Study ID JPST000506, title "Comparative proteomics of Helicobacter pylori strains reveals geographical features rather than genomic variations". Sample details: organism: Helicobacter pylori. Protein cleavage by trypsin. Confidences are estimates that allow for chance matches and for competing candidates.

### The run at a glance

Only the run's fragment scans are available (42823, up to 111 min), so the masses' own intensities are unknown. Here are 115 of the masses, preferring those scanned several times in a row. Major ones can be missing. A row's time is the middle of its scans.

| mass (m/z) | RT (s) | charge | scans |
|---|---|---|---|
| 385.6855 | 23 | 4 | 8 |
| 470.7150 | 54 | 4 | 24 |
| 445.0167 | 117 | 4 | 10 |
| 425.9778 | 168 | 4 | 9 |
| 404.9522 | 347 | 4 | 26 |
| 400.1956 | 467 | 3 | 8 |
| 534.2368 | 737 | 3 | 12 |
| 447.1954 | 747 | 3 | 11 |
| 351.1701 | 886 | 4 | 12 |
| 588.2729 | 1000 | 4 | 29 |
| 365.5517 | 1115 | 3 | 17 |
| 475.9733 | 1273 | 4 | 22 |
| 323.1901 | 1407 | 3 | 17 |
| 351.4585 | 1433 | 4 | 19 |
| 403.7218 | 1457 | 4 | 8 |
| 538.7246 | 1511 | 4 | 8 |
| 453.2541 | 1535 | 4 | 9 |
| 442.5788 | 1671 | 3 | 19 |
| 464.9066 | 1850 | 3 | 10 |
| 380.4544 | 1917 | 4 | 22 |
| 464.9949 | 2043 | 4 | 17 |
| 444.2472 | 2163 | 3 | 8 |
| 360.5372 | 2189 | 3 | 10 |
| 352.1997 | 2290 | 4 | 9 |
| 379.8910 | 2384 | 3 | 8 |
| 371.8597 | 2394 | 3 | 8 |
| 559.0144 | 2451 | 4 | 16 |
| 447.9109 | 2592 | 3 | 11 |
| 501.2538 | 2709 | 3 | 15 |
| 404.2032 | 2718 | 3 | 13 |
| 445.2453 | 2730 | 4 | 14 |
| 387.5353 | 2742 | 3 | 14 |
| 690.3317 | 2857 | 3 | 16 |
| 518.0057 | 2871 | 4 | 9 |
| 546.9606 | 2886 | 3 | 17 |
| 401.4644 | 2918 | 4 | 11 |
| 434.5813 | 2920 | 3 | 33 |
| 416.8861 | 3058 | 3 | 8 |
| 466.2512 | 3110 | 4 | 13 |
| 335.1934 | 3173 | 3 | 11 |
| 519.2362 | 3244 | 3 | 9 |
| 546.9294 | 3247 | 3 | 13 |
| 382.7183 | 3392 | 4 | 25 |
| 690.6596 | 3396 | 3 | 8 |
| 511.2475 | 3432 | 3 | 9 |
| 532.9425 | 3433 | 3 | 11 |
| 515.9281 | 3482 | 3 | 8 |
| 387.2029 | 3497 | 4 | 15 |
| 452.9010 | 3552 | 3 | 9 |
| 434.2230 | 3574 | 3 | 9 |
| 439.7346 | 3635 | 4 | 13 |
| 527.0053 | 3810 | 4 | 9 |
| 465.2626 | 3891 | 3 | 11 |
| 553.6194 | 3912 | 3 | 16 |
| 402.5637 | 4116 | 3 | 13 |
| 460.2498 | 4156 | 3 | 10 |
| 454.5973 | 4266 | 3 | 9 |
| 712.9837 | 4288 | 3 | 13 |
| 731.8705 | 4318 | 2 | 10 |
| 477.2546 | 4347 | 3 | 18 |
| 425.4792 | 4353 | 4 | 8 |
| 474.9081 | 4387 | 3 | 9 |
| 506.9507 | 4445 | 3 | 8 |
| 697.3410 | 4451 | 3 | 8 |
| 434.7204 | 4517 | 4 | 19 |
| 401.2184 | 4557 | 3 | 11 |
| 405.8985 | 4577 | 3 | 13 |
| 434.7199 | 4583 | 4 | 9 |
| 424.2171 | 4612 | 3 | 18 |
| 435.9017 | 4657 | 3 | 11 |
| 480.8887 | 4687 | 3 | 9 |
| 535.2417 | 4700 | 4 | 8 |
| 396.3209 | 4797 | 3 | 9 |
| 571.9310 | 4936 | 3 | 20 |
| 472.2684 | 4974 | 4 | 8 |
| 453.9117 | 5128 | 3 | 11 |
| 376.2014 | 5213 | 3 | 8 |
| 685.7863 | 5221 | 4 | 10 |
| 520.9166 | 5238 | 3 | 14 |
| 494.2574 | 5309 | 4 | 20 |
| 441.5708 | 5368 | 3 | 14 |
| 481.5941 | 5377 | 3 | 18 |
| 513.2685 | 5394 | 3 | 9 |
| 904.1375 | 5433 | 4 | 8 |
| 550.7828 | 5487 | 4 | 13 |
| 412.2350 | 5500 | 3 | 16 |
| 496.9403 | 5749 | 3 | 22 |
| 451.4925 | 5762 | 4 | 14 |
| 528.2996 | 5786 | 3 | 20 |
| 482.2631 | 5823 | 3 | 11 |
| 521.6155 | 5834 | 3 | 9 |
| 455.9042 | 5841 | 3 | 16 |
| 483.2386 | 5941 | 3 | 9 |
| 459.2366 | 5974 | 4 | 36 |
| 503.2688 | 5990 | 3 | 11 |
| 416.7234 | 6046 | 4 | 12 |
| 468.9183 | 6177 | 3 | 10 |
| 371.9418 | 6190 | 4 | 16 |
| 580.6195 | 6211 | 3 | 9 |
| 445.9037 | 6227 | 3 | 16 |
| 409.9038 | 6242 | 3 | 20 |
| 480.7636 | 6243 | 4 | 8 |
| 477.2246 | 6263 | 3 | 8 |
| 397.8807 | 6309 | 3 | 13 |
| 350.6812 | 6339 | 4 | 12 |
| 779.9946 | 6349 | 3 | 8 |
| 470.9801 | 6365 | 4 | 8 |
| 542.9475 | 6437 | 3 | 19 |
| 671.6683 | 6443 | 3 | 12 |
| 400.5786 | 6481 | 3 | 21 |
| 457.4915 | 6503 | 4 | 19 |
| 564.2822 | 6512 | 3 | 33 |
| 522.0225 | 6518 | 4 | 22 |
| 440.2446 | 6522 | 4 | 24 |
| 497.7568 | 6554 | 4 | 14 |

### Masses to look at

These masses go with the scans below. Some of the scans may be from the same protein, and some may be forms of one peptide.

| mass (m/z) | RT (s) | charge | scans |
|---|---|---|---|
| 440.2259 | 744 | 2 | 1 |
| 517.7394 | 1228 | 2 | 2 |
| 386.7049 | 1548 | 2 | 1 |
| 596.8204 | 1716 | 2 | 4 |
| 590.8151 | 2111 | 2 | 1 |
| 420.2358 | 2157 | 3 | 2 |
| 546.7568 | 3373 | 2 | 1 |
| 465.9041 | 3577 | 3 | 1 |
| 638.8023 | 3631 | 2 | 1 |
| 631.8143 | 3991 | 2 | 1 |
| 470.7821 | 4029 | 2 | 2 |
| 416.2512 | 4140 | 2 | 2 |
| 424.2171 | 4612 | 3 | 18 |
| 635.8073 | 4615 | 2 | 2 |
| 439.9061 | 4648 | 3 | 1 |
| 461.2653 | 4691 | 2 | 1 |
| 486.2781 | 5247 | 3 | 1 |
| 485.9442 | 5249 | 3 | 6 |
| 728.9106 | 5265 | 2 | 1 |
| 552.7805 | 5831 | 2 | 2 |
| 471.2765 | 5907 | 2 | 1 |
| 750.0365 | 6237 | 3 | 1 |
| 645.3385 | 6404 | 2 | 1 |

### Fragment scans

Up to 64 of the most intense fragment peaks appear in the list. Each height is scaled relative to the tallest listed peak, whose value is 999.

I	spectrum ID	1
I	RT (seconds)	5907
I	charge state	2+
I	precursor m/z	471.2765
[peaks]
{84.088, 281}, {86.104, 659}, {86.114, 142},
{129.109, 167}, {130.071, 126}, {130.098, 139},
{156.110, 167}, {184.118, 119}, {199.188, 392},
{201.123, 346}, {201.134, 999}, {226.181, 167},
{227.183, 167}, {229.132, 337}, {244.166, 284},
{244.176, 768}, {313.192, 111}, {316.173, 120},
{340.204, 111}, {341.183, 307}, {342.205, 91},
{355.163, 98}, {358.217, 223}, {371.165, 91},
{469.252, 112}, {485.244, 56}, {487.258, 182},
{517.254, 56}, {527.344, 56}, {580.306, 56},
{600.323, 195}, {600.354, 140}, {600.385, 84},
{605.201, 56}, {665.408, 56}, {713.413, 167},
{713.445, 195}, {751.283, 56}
Peaks accounted for: {"a2": 201.123, "y3-NH3": 341.183, "y2": 244.166, "y4": 487.258, "y6": 713.413, "b3": 342.205}
Peptide: DLLLENPK 95%
From: 1-deoxy-D-xylulose 5-phosphate reductoisomerase (dxr, P56139)

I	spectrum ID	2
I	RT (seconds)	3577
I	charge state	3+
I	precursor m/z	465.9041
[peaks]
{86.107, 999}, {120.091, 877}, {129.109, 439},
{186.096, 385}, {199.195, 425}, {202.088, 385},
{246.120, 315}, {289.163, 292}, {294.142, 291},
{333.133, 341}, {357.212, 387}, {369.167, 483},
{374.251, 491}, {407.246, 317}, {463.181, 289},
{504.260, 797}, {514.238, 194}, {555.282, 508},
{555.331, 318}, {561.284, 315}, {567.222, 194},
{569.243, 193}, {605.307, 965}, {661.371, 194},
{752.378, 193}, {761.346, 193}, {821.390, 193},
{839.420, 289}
Peaks accounted for: {"y5": 605.307, "y4": 504.260, "y2": 289.163, "y6": 752.378, "y7-H2O": 821.390}
Peptide: IISGGESFTTNNR 90%
From: Ribonuclease H (rnhA, A0ABD7CCZ7)

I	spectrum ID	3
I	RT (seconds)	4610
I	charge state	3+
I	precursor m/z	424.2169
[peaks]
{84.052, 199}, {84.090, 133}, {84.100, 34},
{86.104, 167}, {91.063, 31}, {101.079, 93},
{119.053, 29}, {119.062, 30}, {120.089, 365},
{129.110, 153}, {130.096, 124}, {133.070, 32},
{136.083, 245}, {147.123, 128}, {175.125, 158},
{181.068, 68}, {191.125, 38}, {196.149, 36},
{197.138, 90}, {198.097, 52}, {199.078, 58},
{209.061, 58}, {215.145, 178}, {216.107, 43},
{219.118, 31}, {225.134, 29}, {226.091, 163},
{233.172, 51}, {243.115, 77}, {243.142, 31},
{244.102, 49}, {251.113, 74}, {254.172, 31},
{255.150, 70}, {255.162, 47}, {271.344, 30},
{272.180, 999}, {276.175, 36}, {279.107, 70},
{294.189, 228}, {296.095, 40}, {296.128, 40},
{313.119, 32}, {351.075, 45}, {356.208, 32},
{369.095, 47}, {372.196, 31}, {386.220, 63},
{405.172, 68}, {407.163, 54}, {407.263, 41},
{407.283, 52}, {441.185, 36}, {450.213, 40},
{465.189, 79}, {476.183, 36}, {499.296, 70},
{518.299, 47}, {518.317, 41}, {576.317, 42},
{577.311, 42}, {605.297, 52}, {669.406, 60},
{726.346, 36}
Peaks accounted for: {"b3": 407.163, "y4-NH3": 518.299, "y3": 407.263, "b4-H2O": 476.183}
Peptide: YDQSQNQLFK 60%
From: Aliphatic amidase (amiE, O25067), if the peptide is right

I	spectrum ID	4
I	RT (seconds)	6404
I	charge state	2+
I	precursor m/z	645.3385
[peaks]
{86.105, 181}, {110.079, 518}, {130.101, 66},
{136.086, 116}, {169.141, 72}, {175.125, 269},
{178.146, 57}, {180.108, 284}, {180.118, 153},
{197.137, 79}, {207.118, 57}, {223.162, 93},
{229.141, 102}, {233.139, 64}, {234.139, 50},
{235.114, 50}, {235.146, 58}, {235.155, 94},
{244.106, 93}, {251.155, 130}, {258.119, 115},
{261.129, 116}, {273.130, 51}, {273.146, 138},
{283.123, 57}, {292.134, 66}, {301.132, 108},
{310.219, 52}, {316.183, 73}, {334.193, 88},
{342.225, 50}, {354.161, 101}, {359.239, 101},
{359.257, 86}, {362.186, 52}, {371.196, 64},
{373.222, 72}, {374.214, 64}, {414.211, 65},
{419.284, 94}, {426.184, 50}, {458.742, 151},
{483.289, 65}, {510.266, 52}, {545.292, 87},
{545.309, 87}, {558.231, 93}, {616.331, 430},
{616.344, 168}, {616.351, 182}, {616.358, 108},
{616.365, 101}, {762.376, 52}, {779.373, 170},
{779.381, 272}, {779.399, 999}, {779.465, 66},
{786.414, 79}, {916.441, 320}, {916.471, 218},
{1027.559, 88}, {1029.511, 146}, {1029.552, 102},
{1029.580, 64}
Peaks accounted for: {"y7": 779.399, "y8": 916.471, "y6": 616.344, "y8^2": 458.742, "b2": 261.129, "y9": 1029.552, "y3": 359.239, "y5": 545.309, "internal-AGEL": 371.196, "b3": 374.214, "y7-NH3": 762.376}
Peptide: LM[Oxidation]LHYAGELAR 99%
From: Urease subunit alpha (ureA, Q9ZMZ4)

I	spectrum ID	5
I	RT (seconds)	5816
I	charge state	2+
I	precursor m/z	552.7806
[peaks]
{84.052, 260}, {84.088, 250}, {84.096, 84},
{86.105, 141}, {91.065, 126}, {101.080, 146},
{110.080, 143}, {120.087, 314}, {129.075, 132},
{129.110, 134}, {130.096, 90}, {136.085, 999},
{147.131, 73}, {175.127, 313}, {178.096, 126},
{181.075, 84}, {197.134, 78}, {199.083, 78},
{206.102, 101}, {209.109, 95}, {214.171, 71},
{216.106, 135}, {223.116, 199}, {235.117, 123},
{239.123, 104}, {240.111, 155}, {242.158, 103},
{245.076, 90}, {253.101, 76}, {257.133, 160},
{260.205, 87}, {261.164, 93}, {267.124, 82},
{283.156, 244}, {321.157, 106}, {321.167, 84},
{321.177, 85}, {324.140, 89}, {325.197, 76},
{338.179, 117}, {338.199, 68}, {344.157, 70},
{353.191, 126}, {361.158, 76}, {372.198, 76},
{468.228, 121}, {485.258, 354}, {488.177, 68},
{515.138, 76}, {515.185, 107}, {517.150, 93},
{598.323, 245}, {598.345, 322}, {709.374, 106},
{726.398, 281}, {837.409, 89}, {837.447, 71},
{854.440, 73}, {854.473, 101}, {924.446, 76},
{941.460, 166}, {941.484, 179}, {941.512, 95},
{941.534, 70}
Peaks accounted for: {"y3": 485.258, "y4": 598.345, "y5": 726.398, "y7": 941.484, "y3-NH3": 468.228, "y2": 338.179, "y5-NH3": 709.374, "y2-NH3": 321.157, "y6-NH3": 837.409, "y7-NH3": 924.446, "y6": 854.440}
Peptide: YSQQIFYR 99%
From: Uncharacterized protein (AM496_04495, A0ABD4B5Y1)

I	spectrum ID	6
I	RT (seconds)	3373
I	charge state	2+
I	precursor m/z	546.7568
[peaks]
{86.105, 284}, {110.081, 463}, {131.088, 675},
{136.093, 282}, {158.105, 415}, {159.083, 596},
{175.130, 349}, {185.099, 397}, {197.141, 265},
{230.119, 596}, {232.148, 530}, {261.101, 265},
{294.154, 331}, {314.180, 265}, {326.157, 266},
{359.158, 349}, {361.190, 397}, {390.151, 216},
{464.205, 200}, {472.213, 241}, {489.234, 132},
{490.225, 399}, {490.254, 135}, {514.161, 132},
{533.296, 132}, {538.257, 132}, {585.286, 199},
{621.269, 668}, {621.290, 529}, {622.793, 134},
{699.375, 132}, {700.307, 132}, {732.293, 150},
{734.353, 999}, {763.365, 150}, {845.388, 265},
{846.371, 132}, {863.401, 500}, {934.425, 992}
Peaks accounted for: {"y6": 734.353, "y8": 934.425, "y5": 621.269, "b3": 230.119, "y7": 863.401, "y4": 490.225, "y3": 361.190, "b4": 359.158, "y7-H2O": 845.388, "y4-H2O": 472.213, "y7-NH3": 846.371}
Peptide: SAAELMQ[Deamidated]EGR 98%
From: a variant or close relative of Urease subunit alpha (ureA, Q9ZMZ4)

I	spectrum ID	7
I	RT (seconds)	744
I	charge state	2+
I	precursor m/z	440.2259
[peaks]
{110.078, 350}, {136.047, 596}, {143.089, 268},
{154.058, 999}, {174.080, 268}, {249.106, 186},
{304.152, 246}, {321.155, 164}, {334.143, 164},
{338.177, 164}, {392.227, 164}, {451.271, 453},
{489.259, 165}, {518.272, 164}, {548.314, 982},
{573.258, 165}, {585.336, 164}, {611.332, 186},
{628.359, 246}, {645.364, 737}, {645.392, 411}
Peaks accounted for: {"y4": 548.314, "y5": 645.364, "y3": 451.271, "y2-NH3": 321.155, "y2": 338.177}
Peptide: SM[Oxidation]PPIYR 99%
From: tRNA 2-thiocytidine(32) synthetase TtcA (RGC53_07425, A0A0B2EHT0)

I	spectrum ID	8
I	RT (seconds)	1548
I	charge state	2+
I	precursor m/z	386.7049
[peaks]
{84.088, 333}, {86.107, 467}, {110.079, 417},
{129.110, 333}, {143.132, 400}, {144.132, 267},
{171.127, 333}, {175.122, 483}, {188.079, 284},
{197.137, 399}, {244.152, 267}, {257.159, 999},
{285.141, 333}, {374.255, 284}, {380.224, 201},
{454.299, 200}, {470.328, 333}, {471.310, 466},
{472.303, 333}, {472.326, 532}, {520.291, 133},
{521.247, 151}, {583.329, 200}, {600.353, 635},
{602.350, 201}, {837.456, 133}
Peaks accounted for: nothing assigned
Peptide: not identified

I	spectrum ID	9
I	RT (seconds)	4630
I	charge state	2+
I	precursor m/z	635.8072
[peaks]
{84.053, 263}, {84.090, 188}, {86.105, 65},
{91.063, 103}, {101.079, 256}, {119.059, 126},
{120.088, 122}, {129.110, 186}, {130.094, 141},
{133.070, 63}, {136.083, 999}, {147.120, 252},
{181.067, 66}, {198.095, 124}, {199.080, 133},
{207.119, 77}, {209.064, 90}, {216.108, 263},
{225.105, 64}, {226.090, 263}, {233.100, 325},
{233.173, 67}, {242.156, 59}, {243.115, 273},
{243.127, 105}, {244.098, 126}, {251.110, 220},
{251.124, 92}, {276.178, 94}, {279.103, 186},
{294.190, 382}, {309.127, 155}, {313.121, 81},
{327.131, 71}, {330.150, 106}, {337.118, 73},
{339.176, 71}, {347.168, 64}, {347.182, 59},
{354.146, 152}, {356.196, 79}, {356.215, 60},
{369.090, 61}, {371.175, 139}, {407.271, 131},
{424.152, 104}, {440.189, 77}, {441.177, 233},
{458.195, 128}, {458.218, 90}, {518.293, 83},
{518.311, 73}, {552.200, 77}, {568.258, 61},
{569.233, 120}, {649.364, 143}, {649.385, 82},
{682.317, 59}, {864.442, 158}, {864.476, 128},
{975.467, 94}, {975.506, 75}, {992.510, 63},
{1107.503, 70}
Peaks accounted for: {"b2": 279.103, "y7": 864.442, "y5": 649.364, "y3": 407.271, "y4-NH3": 518.293, "y8-NH3": 975.506, "y8": 992.510}
Peptide: YDQSQNQLFK 90%
From: Aliphatic amidase (amiE, O25067)

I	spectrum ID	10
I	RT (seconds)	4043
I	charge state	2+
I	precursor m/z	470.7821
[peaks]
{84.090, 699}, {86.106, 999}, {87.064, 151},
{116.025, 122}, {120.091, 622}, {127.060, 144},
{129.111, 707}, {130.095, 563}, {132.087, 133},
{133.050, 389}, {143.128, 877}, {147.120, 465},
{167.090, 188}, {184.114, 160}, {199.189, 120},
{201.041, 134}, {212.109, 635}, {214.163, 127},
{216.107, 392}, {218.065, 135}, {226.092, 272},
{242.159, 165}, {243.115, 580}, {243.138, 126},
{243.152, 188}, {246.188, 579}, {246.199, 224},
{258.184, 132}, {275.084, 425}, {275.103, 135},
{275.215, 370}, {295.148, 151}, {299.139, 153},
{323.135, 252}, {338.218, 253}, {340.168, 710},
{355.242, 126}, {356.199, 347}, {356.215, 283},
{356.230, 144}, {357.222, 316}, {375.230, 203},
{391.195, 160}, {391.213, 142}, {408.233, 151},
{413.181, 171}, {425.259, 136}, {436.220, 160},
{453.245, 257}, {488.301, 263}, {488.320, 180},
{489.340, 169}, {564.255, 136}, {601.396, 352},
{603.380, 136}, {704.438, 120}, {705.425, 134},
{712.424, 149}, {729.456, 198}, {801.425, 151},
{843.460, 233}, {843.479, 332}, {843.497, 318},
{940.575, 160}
Peaks accounted for: {"b3": 340.168, "y2": 246.188, "y5": 601.396, "y7": 843.497, "y3-H2O": 357.222, "y4": 488.301, "b4": 453.245, "b3-NH3": 323.135, "y3": 375.230, "y6": 729.456, "b4-NH3": 436.220, "y6-NH3": 712.424, "y6-H2O^2": 356.230}
Peptide: PNQLLEVK 99%
From: Uncharacterized protein (AM496_04495, A0ABD4B5Y1)

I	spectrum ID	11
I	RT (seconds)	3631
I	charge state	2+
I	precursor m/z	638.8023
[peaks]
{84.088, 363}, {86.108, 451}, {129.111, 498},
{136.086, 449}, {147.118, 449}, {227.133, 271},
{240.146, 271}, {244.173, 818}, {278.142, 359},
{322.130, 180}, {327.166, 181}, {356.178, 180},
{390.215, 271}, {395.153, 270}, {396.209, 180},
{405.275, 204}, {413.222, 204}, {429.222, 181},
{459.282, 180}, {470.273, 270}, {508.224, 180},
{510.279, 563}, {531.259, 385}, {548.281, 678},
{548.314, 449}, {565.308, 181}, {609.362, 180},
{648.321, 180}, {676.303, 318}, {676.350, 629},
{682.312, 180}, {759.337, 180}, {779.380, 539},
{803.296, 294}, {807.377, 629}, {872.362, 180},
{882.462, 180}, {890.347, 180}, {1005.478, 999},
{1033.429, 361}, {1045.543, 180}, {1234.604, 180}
Peaks accounted for: {"y4": 510.279, "y3": 413.222, "y7": 882.462, "y8": 1045.543}
Peptide: C[Carbamidomethyl]AYC[Carbamidomethyl]IVPHTR 90%
From: tRNA-2-methylthio-N(6)-dimethylallyladenosine synthase (miaB, P56131)

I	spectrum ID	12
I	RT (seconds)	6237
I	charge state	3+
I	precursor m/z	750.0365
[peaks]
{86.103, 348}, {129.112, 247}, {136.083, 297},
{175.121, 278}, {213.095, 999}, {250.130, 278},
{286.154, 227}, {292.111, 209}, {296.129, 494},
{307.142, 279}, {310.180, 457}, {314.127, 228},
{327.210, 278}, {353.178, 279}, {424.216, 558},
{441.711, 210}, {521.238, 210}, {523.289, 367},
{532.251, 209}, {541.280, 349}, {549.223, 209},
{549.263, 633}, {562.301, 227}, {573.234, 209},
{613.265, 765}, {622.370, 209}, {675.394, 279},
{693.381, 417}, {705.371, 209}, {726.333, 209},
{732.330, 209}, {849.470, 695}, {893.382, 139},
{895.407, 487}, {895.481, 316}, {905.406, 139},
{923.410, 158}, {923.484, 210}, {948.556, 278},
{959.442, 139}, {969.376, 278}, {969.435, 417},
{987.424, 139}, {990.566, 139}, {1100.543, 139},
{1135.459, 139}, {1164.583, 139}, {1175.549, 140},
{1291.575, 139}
Peaks accounted for: {"y8": 849.470, "y3": 424.216, "y2": 310.180, "y6": 693.381, "b9-H2O": 969.435, "y4": 523.289, "y9": 948.556, "imm(R)": 129.112, "b6": 726.333, "b9": 987.424}
Peptide: M[Oxidation]RHGDISSSPDTVGVAVVNYK 90%
From: Aliphatic amidase (amiE, O25067)

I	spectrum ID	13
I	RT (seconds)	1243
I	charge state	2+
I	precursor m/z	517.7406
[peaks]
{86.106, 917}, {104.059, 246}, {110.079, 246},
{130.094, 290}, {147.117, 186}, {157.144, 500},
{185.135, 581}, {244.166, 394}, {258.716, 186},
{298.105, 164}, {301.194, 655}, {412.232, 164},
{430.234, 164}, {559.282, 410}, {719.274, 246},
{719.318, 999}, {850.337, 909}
Peaks accounted for: {"y7": 850.337, "y5": 559.282, "y2": 244.166, "y4": 430.234}
Peptide: ALMC[Carbamidomethyl]EEGPK 99%
From: DNA polymerase III subunit gamma/tau (dnaX, A0AB36S1S1)

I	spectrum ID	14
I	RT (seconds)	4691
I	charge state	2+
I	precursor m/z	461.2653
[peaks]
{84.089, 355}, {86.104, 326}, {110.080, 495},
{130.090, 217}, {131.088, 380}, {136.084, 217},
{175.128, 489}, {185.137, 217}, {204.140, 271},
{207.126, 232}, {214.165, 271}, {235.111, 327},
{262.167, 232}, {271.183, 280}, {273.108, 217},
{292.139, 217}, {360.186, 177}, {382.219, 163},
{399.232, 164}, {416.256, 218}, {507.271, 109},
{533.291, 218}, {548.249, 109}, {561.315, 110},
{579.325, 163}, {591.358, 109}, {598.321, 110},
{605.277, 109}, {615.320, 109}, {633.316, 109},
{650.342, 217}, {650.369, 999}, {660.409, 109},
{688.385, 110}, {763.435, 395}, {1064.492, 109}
Peaks accounted for: {"y5": 650.369, "y6": 763.435, "y3": 416.256, "y3-NH3": 399.232, "y4": 579.325, "y4-H2O": 561.315}
Peptide: SALAYQLR 98%
From: Cysteine desulfurase (BIZ48_05495, A0A1Q9J8T5)

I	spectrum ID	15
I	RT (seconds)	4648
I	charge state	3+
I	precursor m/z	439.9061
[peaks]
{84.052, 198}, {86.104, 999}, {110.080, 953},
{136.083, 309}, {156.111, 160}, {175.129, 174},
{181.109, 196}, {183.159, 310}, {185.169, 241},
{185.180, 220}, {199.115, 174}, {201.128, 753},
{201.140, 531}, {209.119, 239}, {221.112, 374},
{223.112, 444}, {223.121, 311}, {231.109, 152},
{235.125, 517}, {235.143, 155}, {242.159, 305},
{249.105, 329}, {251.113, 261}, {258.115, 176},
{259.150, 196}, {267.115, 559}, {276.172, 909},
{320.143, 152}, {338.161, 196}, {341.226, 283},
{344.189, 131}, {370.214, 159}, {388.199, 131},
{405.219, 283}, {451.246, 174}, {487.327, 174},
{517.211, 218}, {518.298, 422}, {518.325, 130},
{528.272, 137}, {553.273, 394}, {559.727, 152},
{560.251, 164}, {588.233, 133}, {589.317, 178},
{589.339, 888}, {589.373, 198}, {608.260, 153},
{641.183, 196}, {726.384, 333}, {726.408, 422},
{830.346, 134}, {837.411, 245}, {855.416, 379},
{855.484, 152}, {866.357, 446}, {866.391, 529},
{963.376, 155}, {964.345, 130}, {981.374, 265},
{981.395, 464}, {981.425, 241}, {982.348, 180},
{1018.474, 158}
Peaks accounted for: {"y2": 276.172, "y5": 589.339, "y4": 518.298, "y9^2": 553.273, "y7": 855.416, "y6": 726.384, "y3": 405.219, "y7-H2O": 837.411, "a2": 185.169}
Peptide: VLSYEHAIETR 99%
From: Cysteine desulfurase (BIZ48_05495, A0A1Q9J8T5)

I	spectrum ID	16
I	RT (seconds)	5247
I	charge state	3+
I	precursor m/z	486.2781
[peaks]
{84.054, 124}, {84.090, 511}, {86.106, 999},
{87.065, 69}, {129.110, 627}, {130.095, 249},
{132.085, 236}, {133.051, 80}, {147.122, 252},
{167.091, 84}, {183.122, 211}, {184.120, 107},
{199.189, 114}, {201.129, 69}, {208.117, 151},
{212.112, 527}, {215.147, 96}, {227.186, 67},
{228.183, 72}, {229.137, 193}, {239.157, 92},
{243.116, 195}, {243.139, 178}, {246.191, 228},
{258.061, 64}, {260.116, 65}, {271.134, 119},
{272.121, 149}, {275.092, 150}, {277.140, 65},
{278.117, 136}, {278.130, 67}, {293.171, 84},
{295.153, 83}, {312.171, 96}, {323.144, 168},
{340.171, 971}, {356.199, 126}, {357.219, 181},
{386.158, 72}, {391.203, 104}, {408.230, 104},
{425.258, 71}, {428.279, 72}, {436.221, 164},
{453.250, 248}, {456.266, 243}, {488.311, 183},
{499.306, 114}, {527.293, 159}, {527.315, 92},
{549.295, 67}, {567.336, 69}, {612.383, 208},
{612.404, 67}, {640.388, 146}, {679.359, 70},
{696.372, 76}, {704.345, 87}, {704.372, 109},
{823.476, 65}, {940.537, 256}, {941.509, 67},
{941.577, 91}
Peaks accounted for: {"y8": 940.537, "y4": 488.311, "y3-H2O": 357.219}
Peptide: LDC[Carbamidomethyl]KPNQLLEVK 55%; LNC[Carbamidomethyl]KPNQLLEVK via the M+1 peak 5%
The fragments do not clearly separate these candidates.
From: Uncharacterized protein (AM496_04495, A0ABD4B5Y1), if the peptide is right

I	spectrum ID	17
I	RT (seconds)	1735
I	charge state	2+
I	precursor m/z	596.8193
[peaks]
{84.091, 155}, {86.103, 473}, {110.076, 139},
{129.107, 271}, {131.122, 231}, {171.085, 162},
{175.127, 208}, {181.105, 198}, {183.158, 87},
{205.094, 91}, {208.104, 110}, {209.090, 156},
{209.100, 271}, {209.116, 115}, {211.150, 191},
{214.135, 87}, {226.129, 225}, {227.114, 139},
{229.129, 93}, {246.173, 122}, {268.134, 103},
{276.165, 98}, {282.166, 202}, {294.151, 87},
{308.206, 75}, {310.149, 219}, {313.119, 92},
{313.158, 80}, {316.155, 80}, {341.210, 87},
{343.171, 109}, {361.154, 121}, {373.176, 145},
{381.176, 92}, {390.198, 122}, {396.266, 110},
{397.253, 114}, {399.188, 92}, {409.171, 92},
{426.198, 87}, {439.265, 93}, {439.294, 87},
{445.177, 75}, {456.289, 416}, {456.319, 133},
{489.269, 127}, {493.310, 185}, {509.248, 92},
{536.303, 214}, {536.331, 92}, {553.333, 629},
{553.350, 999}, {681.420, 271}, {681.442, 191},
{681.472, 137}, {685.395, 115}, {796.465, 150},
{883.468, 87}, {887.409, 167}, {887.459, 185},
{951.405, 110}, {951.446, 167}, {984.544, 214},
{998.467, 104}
Peaks accounted for: {"y5": 553.350, "y4": 456.289, "y9": 984.544, "y6": 681.442, "b2": 209.090, "y7": 796.465, "y4-NH3": 439.265, "y2-NH3": 229.129}
Peptide: [Gln->pyro-Glu]-QPTSDKPPIAR 99%
From: tRNA 2-thiocytidine(32) synthetase TtcA (RGC53_07425, A0A0B2EHT0)

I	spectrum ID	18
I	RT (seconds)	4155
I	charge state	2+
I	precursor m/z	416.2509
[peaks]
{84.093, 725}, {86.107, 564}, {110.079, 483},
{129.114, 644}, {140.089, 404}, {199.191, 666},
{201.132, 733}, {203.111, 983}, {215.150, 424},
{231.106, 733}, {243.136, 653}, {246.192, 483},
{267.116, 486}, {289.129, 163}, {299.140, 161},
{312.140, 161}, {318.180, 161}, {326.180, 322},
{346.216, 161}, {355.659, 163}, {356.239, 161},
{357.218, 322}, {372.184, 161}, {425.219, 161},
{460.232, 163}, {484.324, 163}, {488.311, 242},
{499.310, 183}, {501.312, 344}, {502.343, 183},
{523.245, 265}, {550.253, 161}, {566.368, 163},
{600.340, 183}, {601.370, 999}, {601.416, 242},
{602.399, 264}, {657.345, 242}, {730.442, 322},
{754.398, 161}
Peaks accounted for: nothing assigned
Peptide: unassigned

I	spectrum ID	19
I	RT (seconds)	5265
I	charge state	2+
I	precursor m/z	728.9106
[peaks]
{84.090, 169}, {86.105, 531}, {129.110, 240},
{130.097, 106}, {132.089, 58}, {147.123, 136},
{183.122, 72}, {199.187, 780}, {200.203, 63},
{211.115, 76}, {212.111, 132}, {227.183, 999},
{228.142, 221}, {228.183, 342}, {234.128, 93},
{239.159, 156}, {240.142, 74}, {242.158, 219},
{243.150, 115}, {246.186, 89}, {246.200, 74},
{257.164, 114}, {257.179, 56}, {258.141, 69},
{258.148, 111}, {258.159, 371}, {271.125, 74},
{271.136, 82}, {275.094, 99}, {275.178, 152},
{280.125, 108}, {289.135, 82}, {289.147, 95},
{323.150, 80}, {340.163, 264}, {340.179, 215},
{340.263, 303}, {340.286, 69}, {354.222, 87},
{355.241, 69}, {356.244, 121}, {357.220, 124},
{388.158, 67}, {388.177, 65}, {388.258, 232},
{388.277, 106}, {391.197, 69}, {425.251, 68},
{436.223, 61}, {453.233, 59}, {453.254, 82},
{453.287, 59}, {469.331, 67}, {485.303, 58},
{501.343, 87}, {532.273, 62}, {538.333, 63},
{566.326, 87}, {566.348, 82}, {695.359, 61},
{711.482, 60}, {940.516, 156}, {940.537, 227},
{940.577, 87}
Peaks accounted for: {"y8": 940.537, "y3-H2O": 357.220, "y2": 246.186}
Peptide: LDC[Carbamidomethyl]KPNQLLEVK 50%; LNC[Carbamidomethyl]KPNQLLEVK via the M+1 peak 10%
The fragments do not clearly separate these candidates.
From: Uncharacterized protein (AM496_04495, A0ABD4B5Y1), if the peptide is right

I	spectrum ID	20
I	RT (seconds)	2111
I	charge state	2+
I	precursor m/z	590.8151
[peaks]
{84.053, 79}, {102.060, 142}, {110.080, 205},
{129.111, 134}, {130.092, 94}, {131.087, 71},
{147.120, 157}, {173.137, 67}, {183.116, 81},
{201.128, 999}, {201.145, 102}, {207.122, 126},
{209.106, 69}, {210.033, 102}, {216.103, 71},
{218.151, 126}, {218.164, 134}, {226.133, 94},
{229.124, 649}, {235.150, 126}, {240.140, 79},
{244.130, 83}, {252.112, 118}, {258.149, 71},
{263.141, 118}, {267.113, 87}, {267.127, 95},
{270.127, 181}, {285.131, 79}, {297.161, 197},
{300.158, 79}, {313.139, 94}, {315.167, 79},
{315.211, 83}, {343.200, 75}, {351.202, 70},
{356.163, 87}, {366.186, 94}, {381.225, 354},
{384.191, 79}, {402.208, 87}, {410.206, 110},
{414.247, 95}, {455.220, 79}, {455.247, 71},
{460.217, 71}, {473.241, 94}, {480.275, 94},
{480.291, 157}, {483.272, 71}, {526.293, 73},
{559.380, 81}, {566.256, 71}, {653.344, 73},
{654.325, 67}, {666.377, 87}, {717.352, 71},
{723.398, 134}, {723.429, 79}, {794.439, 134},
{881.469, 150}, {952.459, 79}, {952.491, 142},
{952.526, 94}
Peaks accounted for: {"y9": 881.469, "y7": 723.398, "y8": 794.439, "y2": 218.151, "y4": 480.275, "y10": 952.526, "y6": 666.377, "b3": 300.158}
Peptide: VEASAGSVVYAK 90%
From: DUF342 domain-containing protein (HPATCC43504_01073, A0AAD1DD25)

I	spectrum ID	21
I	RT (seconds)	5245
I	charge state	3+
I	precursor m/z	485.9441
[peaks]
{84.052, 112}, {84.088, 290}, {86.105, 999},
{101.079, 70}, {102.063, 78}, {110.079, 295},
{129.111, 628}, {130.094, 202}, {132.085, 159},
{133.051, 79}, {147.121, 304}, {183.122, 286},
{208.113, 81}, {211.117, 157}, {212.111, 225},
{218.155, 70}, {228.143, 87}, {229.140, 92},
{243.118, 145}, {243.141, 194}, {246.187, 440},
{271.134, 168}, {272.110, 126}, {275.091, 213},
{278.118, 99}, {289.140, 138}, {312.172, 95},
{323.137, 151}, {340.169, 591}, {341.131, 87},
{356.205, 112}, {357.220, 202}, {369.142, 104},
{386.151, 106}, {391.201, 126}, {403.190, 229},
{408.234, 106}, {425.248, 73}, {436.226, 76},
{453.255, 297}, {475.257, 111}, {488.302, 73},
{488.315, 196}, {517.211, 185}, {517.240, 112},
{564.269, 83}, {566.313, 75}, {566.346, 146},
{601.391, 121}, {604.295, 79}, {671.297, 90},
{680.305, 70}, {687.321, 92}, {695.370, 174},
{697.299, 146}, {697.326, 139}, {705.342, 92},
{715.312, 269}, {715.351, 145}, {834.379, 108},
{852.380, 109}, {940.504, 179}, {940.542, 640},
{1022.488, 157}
Peaks accounted for: {"y8": 940.542, "y3-H2O": 357.220, "y5": 601.391, "y4": 488.302}
Peptide: LNC[Carbamidomethyl]KPNQLLEVK 90%
From: a variant or close relative of Uncharacterized protein (AM496_04495, A0ABD4B5Y1)

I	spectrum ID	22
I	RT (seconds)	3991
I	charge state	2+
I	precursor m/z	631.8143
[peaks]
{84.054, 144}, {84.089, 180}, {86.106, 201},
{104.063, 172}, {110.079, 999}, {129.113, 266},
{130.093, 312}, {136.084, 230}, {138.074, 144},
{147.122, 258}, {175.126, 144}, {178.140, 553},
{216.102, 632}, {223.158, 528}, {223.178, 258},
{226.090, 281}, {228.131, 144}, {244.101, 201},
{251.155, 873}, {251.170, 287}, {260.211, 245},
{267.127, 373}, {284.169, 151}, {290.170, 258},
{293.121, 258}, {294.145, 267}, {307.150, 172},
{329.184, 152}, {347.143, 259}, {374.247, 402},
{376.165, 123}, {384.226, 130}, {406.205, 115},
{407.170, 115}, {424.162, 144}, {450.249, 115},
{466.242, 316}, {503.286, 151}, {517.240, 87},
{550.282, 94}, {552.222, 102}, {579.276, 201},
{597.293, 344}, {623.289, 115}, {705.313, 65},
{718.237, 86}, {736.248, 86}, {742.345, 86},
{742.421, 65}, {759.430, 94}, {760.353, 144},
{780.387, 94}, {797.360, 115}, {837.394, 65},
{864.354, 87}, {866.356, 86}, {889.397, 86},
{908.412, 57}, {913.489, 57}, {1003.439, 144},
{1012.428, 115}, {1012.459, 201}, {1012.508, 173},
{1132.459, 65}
Peaks accounted for: {"b2": 251.155, "a2": 223.158, "y3": 374.247, "b5": 597.293, "b4": 466.242, "internal-SQM": 347.143, "b5-H2O": 579.276, "y8": 1012.459, "internal-LSQ": 329.184, "y4": 503.286, "b8": 1003.439, "b6": 760.353, "precursor-NH3^2": 623.289, "internal-QMYE": 552.222, "b6-H2O": 742.345, "b7": 889.397, "y7-NH3": 908.412}
Peptide: HLSQMYENLK 99%
From: DUF342 domain-containing protein (HPATCC43504_01073, A0AAD1DD25)

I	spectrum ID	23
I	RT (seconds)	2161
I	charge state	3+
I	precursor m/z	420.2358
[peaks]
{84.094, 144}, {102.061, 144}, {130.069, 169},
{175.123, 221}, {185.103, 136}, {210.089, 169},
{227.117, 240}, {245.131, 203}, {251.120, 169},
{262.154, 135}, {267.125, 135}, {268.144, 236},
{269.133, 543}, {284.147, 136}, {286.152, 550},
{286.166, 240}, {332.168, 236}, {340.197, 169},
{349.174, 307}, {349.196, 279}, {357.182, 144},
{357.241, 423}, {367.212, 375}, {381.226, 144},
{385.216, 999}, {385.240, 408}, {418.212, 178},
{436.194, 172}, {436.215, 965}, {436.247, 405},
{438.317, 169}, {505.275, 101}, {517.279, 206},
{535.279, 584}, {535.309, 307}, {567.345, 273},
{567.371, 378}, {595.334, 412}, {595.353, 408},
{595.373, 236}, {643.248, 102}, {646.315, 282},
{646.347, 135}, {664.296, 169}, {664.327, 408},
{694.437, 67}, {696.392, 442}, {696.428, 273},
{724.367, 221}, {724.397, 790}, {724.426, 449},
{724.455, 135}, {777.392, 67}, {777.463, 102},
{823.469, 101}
Peaks accounted for: {"b3": 385.216, "y4": 436.215, "b6": 724.397, "y5": 535.279, "b2": 286.152, "b5": 595.353, "y6": 664.327, "b3-H2O": 367.212, "y6-H2O": 646.315, "y5^2": 268.144, "y5-H2O": 517.279, "y4-H2O": 418.212, "y2": 262.154, "b7": 823.469}
Peptide: ERVPLEVSSSR 99%
From: tRNA-2-methylthio-N(6)-dimethylallyladenosine synthase (miaB, P56131)

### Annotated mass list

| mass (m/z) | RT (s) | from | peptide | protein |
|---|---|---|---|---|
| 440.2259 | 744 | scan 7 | SM[Oxidation]PPIYR | tRNA 2-thiocytidine(32) synthetase TtcA (A0A0B2EHT0) |
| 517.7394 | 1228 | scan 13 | ALMC[Carbamidomethyl]EEGPK | dnaX |
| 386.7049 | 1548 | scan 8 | unassigned | - |
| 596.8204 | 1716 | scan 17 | [Gln->pyro-Glu]-QPTSDKPPIAR | tRNA 2-thiocytidine(32) synthetase TtcA (A0A0B2EHT0) |
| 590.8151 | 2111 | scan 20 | VEASAGSVVYAK | DUF342 domain-containing protein (A0AAD1DD25) |
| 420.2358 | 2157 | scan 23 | ERVPLEVSSSR | miaB |
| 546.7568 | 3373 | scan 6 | SAAELMQ[Deamidated]EGR | a variant or close relative of ureA |
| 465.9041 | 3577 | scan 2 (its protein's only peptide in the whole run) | IISGGESFTTNNR | rnhA (rests on one peptide) |
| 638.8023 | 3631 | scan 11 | C[Carbamidomethyl]AYC[Carbamidomethyl]IVPHTR | miaB |
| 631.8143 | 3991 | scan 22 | HLSQMYENLK | DUF342 domain-containing protein (A0AAD1DD25) |
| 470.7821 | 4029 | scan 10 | PNQLLEVK | Uncharacterized protein (A0ABD4B5Y1) |
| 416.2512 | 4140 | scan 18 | unassigned | - |
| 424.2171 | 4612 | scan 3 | YDQSQNQLFK (uncertain) | amiE, if the peptide is right |
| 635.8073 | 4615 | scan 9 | YDQSQNQLFK | amiE |
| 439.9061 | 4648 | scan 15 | VLSYEHAIETR | Cysteine desulfurase (A0A1Q9J8T5) |
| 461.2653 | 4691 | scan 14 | SALAYQLR | Cysteine desulfurase (A0A1Q9J8T5) |
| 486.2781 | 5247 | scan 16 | LDC[Carbamidomethyl]KPNQLLEVK (uncertain) | Uncharacterized protein (A0ABD4B5Y1), if the peptide is right |
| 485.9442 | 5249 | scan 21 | LNC[Carbamidomethyl]KPNQLLEVK | a variant or close relative of Uncharacterized protein (A0ABD4B5Y1) |
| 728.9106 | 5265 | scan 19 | LDC[Carbamidomethyl]KPNQLLEVK (only a guess) | Uncharacterized protein (A0ABD4B5Y1), if the peptide is right |
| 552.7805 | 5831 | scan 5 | YSQQIFYR | Uncharacterized protein (A0ABD4B5Y1) |
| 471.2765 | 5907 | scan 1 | DLLLENPK | dxr |
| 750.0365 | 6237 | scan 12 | M[Oxidation]RHGDISSSPDTVGVAVVNYK | amiE |
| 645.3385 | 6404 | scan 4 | LM[Oxidation]LHYAGELAR | ureA |

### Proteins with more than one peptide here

- Scans 4 and 6: 2 peptides of Urease subunit alpha (ureA, Q9ZMZ4) or of its close relatives.
- Scans 5, 10 and 21: 3 peptides of Uncharacterized protein (AM496_04495, A0ABD4B5Y1) or of its close relatives. Scans 16 and 19 may belong here too.
- Scans 7 and 17: 2 peptides of tRNA 2-thiocytidine(32) synthetase TtcA (RGC53_07425, A0A0B2EHT0). These scans cover residues 156-162 and 202-212 of its 253 residues.
- Scans 9 and 12: 2 peptides of Aliphatic amidase (amiE, O25067). These scans cover residues 1-21 and 268-277 of its 339 residues. Scan 3 may belong here too.
- Scans 11 and 23: 2 peptides of tRNA-2-methylthio-N(6)-dimethylallyladenosine synthase (miaB, P56131). These scans cover residues 152-161 and 343-353 of its 437 residues.
- Scans 14 and 15: 2 peptides of Cysteine desulfurase (BIZ48_05495, A0A1Q9J8T5). These scans cover residues 306-313 and 371-381 of its 440 residues.
- Scans 20 and 22: 2 peptides of DUF342 domain-containing protein (HPATCC43504_01073, A0AAD1DD25). These scans cover residues 143-152 and 403-414 of its 614 residues.